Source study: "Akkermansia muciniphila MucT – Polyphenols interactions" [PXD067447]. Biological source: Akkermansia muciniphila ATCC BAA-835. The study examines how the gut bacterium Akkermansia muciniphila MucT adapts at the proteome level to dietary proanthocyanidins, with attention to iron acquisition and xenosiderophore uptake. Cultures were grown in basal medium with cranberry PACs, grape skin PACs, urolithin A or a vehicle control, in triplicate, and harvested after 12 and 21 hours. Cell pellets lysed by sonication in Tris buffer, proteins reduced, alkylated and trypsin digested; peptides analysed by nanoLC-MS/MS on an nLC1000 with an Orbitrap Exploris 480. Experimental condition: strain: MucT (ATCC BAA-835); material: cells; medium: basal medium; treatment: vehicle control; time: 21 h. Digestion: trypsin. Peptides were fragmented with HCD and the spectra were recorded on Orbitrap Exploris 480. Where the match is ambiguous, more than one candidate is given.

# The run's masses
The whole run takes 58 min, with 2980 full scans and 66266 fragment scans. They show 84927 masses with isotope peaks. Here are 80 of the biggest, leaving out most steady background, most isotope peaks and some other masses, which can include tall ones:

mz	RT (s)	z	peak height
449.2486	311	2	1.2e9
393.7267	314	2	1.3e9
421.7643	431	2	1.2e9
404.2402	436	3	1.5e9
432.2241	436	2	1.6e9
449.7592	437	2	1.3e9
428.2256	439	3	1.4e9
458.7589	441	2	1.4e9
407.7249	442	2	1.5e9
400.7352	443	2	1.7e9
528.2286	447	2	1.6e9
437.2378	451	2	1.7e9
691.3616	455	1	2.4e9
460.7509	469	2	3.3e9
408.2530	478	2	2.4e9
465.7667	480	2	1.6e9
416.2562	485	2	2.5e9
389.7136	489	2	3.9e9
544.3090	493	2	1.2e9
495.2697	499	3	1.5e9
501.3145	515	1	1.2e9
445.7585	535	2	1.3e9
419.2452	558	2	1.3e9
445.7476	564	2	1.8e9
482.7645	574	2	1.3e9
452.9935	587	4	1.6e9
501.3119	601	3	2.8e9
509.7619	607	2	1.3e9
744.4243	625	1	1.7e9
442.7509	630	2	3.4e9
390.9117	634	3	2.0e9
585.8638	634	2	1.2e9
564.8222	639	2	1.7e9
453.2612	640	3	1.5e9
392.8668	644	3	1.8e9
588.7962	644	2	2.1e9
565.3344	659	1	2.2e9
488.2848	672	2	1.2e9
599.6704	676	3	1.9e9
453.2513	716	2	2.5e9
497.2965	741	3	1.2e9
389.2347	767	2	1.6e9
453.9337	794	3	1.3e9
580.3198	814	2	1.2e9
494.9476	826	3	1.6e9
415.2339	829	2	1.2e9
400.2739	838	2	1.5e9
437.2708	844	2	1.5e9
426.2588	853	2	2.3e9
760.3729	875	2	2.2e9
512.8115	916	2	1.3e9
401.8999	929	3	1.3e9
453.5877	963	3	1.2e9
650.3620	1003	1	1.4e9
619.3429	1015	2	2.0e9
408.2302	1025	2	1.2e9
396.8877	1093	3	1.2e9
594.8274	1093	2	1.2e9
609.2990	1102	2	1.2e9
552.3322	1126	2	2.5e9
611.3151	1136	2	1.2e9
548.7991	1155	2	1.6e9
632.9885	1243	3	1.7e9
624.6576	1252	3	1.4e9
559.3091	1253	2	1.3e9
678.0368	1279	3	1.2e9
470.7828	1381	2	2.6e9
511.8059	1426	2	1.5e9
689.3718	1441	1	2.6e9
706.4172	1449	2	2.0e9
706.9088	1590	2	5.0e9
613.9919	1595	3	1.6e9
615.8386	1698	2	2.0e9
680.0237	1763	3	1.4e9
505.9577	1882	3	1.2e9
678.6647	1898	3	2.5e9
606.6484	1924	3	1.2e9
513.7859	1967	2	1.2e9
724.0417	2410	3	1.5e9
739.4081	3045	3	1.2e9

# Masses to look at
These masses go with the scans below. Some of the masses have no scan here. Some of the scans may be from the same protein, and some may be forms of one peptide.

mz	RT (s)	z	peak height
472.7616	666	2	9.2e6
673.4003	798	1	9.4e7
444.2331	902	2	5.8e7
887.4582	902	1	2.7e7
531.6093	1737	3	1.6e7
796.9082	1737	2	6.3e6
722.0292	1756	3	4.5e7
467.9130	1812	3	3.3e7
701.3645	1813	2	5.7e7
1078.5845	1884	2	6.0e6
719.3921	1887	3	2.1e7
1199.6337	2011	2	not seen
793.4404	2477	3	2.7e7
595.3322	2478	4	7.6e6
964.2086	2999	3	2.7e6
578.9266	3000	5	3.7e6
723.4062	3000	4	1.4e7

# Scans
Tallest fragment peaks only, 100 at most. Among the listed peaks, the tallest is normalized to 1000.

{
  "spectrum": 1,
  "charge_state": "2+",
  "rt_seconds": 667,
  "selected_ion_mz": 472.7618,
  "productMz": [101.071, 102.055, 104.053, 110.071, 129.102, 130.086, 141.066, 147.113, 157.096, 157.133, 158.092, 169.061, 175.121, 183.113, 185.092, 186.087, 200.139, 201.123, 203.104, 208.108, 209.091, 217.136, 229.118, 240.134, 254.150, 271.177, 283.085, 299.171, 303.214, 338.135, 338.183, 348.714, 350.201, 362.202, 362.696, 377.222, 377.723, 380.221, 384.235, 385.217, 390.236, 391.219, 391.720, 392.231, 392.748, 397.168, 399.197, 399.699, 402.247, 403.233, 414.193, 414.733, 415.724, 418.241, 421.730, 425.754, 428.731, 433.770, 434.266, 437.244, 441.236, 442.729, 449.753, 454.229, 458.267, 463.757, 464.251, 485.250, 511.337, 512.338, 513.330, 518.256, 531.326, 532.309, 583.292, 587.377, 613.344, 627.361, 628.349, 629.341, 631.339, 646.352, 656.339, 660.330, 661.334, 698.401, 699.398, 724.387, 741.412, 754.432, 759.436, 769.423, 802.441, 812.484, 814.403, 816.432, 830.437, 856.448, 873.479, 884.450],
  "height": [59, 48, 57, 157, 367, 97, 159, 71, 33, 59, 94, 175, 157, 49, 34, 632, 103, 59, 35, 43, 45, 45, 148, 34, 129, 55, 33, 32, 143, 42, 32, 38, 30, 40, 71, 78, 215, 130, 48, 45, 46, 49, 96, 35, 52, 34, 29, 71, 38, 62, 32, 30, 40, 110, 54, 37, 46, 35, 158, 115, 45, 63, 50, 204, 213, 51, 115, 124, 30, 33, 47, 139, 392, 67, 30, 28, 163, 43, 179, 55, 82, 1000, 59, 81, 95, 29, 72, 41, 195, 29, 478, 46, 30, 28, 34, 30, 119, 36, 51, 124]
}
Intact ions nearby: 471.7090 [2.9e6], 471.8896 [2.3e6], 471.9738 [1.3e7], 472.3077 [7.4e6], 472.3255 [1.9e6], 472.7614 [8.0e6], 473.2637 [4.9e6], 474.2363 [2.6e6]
Interpreted peaks: 646.352 = y5; 186.087 = b2; 759.436 = y6; 531.326 = y4; 129.102 = y1-H2O; 169.061 = b2-NH3; 229.118 = int. ID; 303.214 = y2; 380.221 = y6^2; 464.251 = parent-NH3^2; 437.244 = y7^2; 418.241 = y3; 130.086 = y1-NH3; 158.092 = a2; 147.113 = y1; 201.123 = int. ID-CO; 271.177 = a3; 463.757 = parent-H2O^2; 873.479 = y7; 428.731 = y7-NH3^2; 385.217 = int. LDR; 856.448 = y7-NH3; 397.168 = b4-NH3; 299.171 = b3
Proposed peptides:
1) ANIDLDRK (confidence 0.99)

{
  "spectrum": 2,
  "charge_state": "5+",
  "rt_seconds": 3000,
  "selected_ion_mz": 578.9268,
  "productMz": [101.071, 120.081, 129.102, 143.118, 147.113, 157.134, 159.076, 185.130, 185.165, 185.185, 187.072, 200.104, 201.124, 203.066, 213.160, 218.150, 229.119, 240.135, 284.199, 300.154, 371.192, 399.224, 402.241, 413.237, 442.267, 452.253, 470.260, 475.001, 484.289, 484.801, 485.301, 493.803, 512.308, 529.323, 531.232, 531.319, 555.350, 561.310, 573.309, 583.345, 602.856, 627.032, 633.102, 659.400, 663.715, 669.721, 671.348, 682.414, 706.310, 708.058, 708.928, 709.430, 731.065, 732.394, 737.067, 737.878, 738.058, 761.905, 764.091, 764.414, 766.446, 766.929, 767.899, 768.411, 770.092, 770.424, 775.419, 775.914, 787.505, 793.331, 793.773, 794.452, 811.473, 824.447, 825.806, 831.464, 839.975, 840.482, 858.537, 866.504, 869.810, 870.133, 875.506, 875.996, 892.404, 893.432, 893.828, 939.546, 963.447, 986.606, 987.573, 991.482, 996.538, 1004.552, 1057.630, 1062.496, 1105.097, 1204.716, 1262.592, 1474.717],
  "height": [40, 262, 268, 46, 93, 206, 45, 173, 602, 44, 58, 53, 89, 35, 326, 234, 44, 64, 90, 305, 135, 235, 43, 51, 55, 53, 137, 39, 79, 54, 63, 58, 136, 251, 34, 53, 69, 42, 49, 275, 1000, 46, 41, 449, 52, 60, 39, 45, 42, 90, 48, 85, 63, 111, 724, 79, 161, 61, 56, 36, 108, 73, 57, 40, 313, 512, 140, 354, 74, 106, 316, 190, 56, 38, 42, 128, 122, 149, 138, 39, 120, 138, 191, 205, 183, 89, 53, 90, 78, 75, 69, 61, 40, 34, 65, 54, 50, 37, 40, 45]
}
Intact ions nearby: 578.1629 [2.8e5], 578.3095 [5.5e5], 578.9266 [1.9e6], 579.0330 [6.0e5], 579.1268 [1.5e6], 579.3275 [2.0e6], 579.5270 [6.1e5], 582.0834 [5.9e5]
Interpreted peaks: 602.856 = y11^2; 737.067 = y20^3; 185.165 = a2; 770.424 = y21^3+i; 659.400 = y6; 213.160 = b2; 793.773 = y22^3; 770.092 = y21^3; 300.154 = int. LAD; 583.345 = b6; 129.102 = y1-H2O; 120.081 = immonium F; 529.323 = y10^2; 399.224 = b4; 218.150 = y2; 157.134 = int. LA-CO; 875.506 = y16^2; 185.130 = int. LA; 840.482 = y15^2+i; 858.537 = y8; 512.308 = b5; 371.192 = int. ADLA; 831.464 = y23^3; 839.975 = y15^2; 869.810 = y24^3; 766.446 = y14^2; 147.113 = y1; 284.199 = b3; 939.546 = y17^2; 708.058 = y19^3; 201.124 = y2-NH3; 737.878 = b14^2; 986.606 = y9; 787.505 = y7; 555.350 = a6; 1057.630 = y10; 485.301 = y9-H2O^2+i; 669.721 = y18^3; 187.072 = int. AD; 493.803 = y9^2; 442.267 = y4-H2O; 484.801 = y9-H2O^2; 200.104 = int. AQ; 531.319 = y5; 413.237 = int. LADL; 1105.097 = y20^2; 708.928 = y13^2; 682.414 = b7; 159.076 = int. AD-CO; 229.119 = int. DL; 402.241 = y11^3; 101.071 = immonium Q; 866.504 = y16-H2O^2; 671.348 = b13-H2O^2; 1204.716 = y11; 203.066 = int. SD
Proposed peptides:
1) VLADLAVSDEKAFDVIFAQAKKAIEAK (confidence 0.99)

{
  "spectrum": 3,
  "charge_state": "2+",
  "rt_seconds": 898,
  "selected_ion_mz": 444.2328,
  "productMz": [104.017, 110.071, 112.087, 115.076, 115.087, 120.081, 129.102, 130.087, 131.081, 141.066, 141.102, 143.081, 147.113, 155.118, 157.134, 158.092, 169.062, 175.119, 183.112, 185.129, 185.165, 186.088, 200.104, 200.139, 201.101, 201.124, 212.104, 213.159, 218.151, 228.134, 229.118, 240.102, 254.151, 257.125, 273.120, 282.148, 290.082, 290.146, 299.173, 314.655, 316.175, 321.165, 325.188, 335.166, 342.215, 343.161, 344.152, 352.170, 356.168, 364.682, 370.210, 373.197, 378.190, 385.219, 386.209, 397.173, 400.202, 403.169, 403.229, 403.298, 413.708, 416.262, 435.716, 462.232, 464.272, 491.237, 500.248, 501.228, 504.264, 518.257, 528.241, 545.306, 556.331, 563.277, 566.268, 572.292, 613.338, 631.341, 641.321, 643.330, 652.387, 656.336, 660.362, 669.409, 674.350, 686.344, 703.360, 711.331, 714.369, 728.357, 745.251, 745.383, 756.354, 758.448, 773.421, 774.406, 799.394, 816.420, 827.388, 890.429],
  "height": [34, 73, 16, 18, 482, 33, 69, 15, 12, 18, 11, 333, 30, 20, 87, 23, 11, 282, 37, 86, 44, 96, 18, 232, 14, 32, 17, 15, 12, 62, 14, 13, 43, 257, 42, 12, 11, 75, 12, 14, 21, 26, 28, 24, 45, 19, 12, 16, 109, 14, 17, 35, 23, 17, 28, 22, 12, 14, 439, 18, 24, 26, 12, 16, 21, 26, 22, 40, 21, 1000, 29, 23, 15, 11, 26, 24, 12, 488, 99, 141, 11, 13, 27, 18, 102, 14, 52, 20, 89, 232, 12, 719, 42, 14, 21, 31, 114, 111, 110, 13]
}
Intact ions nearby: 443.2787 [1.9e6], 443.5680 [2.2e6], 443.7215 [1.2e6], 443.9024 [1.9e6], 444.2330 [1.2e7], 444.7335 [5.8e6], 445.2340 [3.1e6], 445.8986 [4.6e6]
Interpreted peaks: 518.257 = y4; 745.383 = y6; 631.341 = y5; 115.087 = a2; 403.229 = y3; 143.081 = b2; 175.119 = y1; 257.125 = b3; 200.139 = int. NI-CO; 728.357 = y6-NH3; 799.394 = y7-NH3; 816.420 = y7; 186.088 = int. AN; 290.146 = y2; 228.134 = int. NI; 342.215 = a4; 273.120 = y2-NH3; 501.228 = y4-NH3; 373.197 = y6^2; 201.124 = int. ID-CO; 158.092 = y1-NH3; 500.248 = y4-H2O; 316.175 = y5^2; 343.161 = int. NID; 385.219 = y3-H2O; 370.210 = b4; 112.087 = immonium R-NH3; 229.118 = int. ID; 364.682 = y6-NH3^2; 435.716 = parent-NH3^2; 299.173 = int. ANI; 400.202 = y7-NH3^2
Proposed peptides:
1) AANIDLDR (confidence 0.99)

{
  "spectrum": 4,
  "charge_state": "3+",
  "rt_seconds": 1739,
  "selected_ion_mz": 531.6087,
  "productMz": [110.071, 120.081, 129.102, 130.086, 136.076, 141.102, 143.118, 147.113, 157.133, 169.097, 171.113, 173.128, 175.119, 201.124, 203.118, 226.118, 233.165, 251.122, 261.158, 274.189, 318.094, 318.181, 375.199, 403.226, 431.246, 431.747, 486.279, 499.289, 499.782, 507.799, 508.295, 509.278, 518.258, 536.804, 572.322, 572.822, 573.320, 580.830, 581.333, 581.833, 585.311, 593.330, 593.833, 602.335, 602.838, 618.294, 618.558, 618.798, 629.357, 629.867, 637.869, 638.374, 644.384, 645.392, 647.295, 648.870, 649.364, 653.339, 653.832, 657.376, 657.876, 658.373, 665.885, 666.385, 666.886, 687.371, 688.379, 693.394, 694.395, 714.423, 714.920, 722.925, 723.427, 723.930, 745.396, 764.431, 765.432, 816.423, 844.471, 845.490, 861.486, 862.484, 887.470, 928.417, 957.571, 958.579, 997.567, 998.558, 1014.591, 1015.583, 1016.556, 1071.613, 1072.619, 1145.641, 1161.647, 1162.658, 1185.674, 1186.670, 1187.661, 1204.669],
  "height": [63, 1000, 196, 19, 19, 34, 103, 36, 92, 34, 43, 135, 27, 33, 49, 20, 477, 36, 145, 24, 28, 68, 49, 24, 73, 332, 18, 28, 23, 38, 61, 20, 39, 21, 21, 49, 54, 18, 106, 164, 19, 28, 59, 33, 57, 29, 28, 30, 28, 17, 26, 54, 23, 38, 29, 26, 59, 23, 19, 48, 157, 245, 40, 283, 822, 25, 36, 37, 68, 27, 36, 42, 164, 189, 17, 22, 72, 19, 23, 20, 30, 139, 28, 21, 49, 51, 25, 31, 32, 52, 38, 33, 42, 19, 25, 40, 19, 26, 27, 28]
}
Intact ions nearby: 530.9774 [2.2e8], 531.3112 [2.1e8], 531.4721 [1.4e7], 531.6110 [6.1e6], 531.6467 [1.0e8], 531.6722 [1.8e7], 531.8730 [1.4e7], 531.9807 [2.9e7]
Compared with scan 3, this peptide measures about 705.35 Da heavier. Shared peaks include that scan's y1, y3, y4, y6 and y7.
Interpreted peaks: 120.081 = immonium F; 518.258 = y4; 251.122 = a2; 593.330 = y11^2; 887.470 = y8; 175.119 = y1; 1186.670 = y11+i; 403.226 = y3; 816.423 = y7; 1185.674 = y11; 745.396 = y6
Proposed peptides:
1) FMEGLKAANIDLDR (confidence 0.99)

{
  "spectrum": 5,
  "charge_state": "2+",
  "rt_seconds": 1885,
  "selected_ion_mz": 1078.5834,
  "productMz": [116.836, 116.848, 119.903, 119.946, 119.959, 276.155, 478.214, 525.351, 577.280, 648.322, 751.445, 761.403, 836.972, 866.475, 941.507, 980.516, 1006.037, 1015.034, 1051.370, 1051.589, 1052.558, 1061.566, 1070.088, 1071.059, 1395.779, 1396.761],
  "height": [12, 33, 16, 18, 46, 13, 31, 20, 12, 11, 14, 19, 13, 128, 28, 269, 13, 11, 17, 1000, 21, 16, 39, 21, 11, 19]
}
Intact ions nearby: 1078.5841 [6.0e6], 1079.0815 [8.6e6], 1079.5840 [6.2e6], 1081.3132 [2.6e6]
Interpreted peaks: 980.516 = b9-NH3; 478.214 = y4; 941.507 = y17-H2O^2; 761.403 = y7; 276.155 = y2; 577.280 = y5; 648.322 = y6
Proposed peptides:
1) AANIDLDRKVLADLAVSDEK (confidence 0.90)

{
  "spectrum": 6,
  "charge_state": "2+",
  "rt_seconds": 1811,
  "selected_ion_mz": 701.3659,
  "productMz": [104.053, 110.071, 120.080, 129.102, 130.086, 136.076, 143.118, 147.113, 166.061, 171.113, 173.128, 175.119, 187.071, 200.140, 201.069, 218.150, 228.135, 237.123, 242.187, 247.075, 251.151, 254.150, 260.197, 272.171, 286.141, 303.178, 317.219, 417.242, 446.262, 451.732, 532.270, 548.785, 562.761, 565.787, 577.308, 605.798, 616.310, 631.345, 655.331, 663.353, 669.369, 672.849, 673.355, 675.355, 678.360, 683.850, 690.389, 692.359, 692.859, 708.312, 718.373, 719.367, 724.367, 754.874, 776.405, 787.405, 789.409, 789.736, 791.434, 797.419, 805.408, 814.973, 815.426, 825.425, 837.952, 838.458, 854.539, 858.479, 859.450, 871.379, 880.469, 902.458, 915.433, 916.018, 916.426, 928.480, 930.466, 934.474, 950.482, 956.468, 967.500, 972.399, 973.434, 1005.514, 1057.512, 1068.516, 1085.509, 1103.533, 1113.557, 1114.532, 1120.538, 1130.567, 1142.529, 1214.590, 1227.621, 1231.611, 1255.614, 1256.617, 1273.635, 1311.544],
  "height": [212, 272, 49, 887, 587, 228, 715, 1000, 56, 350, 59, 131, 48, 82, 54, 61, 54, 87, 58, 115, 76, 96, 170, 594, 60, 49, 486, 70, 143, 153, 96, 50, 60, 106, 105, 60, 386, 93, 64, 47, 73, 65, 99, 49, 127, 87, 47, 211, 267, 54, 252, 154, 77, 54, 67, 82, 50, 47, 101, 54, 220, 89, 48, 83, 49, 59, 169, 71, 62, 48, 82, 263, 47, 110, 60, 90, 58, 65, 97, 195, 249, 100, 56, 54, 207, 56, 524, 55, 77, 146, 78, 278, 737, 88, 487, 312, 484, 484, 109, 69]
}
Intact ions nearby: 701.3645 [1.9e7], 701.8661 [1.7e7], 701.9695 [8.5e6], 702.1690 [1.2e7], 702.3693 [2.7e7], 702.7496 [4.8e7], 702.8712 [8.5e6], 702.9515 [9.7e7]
Interpreted peaks: 147.113 = y1; 129.102 = y1-H2O; 1142.529 = b10; 143.118 = a2; 130.086 = y1-NH3; 1085.509 = b9; 1227.621 = a11; 317.219 = y3; 1255.614 = b11; 1256.617 = b11+i; 616.310 = y10^2; 171.113 = b2; 1231.611 = y10; 1130.567 = y9; 692.859 = parent-H2O^2+i; 967.500 = y8; 136.076 = immonium Y; 104.053 = immonium M; 692.359 = parent-H2O^2; 1057.512 = a9; 956.468 = b8; 260.197 = y2; 1114.532 = a10; 446.262 = y4; 678.360 = b6; 565.787 = y9^2; 673.355 = y11^2+i; 950.482 = y8-NH3; 254.150 = b3-H2O; 1214.590 = y10-NH3; 825.425 = b7; 880.469 = y7; 724.367 = y6; 672.849 = y11^2; 562.761 = b10-H2O^2; 242.187 = y2-H2O; 120.080 = immonium F; 187.071 = int. EG
Proposed peptides:
1) GLTYSRFMEGLK (confidence 0.99)

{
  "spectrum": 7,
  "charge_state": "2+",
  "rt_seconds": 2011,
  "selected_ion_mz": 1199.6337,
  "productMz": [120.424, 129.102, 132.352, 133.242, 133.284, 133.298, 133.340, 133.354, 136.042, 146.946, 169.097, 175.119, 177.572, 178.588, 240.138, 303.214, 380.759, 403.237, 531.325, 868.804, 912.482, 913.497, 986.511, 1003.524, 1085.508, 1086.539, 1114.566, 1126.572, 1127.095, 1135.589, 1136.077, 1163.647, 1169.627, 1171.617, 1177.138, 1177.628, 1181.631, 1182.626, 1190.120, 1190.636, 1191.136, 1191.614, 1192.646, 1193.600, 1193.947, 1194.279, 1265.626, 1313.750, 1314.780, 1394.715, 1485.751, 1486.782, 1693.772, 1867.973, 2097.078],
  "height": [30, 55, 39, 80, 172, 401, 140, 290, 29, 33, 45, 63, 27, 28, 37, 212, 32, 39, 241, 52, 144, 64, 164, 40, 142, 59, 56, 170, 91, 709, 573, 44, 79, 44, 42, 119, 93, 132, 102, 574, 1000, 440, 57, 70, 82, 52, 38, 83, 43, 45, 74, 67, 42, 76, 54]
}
Relative to scan 6, this peptide measures about 996.54 Da heavier. The peaks in common include scan 6's b9. Moved by the same mass, divided by the ion's charge: that scan's y3 to 1313.750 (y12 here), y10^2 to 1114.566 (y19^2 here).
Interpreted peaks: 1191.136 = parent-H2O^2+i; 1190.636 = parent-H2O^2; 531.325 = y4; 303.214 = y2; 1126.572 = b20^2; 1085.508 = b9; 1313.750 = y12; 1114.566 = y19^2; 129.102 = y1-H2O
Proposed peptides:
1) GLTYSRFMEGLKAANIDLDRK (confidence 0.90)

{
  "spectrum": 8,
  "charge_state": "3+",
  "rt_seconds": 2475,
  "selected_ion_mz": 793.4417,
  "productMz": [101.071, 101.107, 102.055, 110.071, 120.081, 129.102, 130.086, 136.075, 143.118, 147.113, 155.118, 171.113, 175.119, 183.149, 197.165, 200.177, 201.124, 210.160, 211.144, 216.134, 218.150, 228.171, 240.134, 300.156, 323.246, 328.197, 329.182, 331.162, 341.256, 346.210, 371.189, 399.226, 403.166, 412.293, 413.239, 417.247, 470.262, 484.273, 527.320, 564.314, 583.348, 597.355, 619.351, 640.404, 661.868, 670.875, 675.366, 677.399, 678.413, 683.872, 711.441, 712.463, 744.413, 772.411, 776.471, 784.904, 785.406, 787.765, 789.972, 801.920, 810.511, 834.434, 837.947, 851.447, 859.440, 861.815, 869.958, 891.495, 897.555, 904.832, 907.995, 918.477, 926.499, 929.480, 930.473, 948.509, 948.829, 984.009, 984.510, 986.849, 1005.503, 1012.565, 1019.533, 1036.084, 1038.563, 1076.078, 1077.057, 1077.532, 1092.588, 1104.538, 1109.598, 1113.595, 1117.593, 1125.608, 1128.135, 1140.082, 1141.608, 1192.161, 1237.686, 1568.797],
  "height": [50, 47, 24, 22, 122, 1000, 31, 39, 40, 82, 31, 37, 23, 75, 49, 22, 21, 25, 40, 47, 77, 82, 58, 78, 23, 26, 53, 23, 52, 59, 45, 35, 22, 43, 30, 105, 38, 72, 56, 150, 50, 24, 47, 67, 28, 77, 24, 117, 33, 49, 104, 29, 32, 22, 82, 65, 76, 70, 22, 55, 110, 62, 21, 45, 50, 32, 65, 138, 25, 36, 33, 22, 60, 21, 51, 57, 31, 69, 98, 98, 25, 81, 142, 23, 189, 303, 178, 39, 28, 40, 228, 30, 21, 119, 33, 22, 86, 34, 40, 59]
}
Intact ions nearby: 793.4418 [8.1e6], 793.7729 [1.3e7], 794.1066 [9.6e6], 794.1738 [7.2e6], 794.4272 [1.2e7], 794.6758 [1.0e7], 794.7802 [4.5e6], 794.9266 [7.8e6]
Interpreted peaks: 129.102 = y1-H2O; 1076.078 = y20^2; 1109.598 = y10; 1038.563 = y9; 564.314 = y5; 1019.533 = y19^2; 891.495 = y8; 120.081 = immonium F; 1125.608 = y21^2; 677.399 = y6; 810.511 = b8; 417.247 = y4; 711.441 = b7; 984.510 = y18^2+i; 1141.608 = b11; 776.471 = y7; 228.171 = b2; 147.113 = y1; 1012.565 = b10; 300.156 = int. LAD; 670.875 = b13^2; 218.150 = y2; 785.406 = y14^2+i; 787.765 = parent-NH3^3; 984.009 = y18^2; 640.404 = b6; 869.958 = y16^2; 784.904 = y14^2; 834.434 = y15^2; 926.499 = y17^2; 346.210 = y3; 1568.797 = y14; 527.320 = b5; 801.920 = b15^2; 329.182 = y3-NH3; 341.256 = b3; 101.071 = immonium Q; 683.872 = y12^2; 101.107 = a1; 619.351 = y11^2; 412.293 = b4; 211.144 = b2-NH3; 143.118 = int. AV-CO; 1237.686 = y11; 171.113 = int. AV; 399.226 = int. VLAD; 907.995 = b17^2; 744.413 = b14^2; 130.086 = y1-NH3; 413.239 = int. LADL; 661.868 = b13-H2O^2; 328.197 = y3-H2O; 210.160 = b2-H2O; 102.055 = immonium E; 675.366 = y12-NH3^2; 323.246 = b3-H2O; 200.177 = a2; 201.124 = y2-NH3
Proposed peptides:
1) KVLADLAVSDEKAFDVIFAQAK (confidence 0.99)

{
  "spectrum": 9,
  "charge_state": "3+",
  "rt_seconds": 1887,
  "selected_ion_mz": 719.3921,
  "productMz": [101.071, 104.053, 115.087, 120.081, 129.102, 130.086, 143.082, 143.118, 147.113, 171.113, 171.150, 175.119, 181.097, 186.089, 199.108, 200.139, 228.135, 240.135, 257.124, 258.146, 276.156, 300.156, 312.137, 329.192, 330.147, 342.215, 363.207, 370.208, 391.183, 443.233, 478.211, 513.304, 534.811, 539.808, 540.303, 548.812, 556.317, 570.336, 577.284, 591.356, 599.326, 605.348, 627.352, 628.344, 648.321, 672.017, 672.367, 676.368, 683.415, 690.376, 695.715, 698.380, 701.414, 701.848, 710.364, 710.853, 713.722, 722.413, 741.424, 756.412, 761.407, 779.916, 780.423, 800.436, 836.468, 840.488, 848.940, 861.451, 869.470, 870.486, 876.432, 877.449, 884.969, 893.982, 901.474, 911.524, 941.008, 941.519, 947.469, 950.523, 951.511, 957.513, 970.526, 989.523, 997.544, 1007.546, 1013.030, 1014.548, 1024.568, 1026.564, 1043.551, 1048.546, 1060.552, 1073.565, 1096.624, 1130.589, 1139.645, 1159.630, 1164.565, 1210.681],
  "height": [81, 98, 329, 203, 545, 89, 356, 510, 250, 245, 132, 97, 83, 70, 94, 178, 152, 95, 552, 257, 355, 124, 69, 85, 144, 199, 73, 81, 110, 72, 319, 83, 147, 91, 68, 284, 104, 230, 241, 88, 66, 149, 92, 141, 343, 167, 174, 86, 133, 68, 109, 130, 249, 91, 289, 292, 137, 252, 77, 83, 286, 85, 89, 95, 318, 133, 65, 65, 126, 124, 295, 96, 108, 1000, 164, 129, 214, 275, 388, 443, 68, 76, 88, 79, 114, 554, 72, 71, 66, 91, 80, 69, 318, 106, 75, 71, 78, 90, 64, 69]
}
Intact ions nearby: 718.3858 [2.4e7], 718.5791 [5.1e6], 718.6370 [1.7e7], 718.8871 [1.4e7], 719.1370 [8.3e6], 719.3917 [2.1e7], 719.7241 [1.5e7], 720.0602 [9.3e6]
The same neutral mass as scan 5, at another charge and at about the same time. The peaks in common include that scan's y2, y4, y5, y6 and y7.
Interpreted peaks: 893.982 = y16^2; 1007.546 = y18^2; 257.124 = b3; 129.102 = y1-H2O; 143.118 = int. AV-CO; 950.523 = y17^2; 947.469 = y9; 143.082 = b2; 276.156 = y2; 648.321 = y6; 115.087 = a2; 478.211 = y4; 836.468 = y15^2; 1060.552 = y10; 876.432 = y8; 761.407 = y7; 548.812 = b10^2; 941.519 = y17-H2O^2; 258.146 = y2-H2O; 722.413 = y13^2; 147.113 = y1; 171.113 = int. AV; 577.284 = y5; 941.008 = b18^2; 342.215 = a4; 200.139 = int. NI-CO; 228.135 = int. NI; 605.348 = b11^2; 713.722 = parent-NH3^3; 698.380 = b13^2; 300.156 = int. LAD; 997.544 = b9; 391.183 = y3; 695.715 = y19^3; 884.969 = y16-H2O^2; 539.808 = b10-H2O^2; 1159.630 = y11; 130.086 = y1-NH3; 370.208 = b4; 186.089 = int. AN
Proposed peptides:
1) AANIDLDRKVLADLAVSDEK (confidence 0.99)

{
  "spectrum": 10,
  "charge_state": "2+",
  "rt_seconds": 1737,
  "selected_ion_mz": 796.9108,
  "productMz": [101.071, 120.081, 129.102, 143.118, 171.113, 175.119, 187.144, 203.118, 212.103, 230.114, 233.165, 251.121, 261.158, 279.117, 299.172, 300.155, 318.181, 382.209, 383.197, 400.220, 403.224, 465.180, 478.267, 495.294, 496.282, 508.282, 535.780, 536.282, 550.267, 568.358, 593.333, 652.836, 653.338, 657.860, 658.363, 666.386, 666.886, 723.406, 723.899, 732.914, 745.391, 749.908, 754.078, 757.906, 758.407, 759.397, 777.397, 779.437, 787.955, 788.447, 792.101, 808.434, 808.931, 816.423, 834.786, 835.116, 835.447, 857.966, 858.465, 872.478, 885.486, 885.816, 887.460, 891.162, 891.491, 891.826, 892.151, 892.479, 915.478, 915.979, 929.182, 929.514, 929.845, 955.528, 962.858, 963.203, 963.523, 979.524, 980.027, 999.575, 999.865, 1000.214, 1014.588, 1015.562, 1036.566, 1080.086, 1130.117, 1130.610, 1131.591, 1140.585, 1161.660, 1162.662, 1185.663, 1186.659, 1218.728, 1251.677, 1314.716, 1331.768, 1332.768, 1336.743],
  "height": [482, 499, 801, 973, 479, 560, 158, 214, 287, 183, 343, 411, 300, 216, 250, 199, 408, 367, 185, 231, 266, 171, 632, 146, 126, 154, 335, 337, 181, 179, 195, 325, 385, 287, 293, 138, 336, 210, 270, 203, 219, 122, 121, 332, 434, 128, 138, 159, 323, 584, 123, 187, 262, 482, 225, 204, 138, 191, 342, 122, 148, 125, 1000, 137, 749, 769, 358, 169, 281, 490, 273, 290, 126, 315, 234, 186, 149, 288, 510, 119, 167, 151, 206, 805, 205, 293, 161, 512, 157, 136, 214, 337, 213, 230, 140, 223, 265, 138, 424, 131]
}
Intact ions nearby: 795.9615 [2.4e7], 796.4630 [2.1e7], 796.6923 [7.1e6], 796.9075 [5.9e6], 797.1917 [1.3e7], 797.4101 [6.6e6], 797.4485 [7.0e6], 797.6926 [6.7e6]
The same neutral mass as scan 4, at another charge and at about the same time. Recurring here: that scan's y1, y6, y7, y8, y11 and y11^2.
Interpreted peaks: 887.460 = y8; 1015.562 = y9; 175.119 = y1; 120.081 = immonium F; 816.423 = y7; 251.121 = a2; 658.363 = y12^2+i; 657.860 = y12^2; 1314.716 = y12; 299.172 = int. ANI; 1186.659 = y11+i; 745.391 = y6; 279.117 = b2; 1185.663 = y11; 300.155 = int. EGL; 593.333 = y11^2; 465.180 = b4; 508.282 = y9^2; 777.397 = b7; 759.397 = b7-H2O
Proposed peptides:
1) FMEGLKAANIDLDR (confidence 0.99)

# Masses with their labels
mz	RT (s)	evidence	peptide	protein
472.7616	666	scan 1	ANIDLDRK	rplT
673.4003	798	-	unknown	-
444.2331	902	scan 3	AANIDLDR	rplT
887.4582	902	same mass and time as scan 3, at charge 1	AANIDLDR	rplT
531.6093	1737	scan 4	FMEGLKAANIDLDR	rplT
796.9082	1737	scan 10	FMEGLKAANIDLDR	rplT
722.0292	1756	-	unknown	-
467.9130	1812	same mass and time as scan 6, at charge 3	GLTYSRFMEGLK	rplT
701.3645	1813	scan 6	GLTYSRFMEGLK	rplT
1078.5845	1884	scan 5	AANIDLDRKVLADLAVSDEK	rplT
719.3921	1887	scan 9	AANIDLDRKVLADLAVSDEK	rplT
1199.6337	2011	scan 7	GLTYSRFMEGLKAANIDLDRK	rplT
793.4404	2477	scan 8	KVLADLAVSDEKAFDVIFAQAK	rplT
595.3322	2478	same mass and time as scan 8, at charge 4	KVLADLAVSDEKAFDVIFAQAK	rplT
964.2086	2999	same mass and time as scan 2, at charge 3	VLADLAVSDEKAFDVIFAQAKKAIEAK	rplT
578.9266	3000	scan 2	VLADLAVSDEKAFDVIFAQAKKAIEAK	rplT
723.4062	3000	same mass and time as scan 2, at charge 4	VLADLAVSDEKAFDVIFAQAKKAIEAK	rplT

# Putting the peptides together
- Scans 1, 2, 3, 4, 5, 6, 7, 8, 9 and 10: 8 peptides of Large ribosomal subunit protein bL20 (rplT, B2ULJ1). These scans cover residues 73-120 of its 127 residues.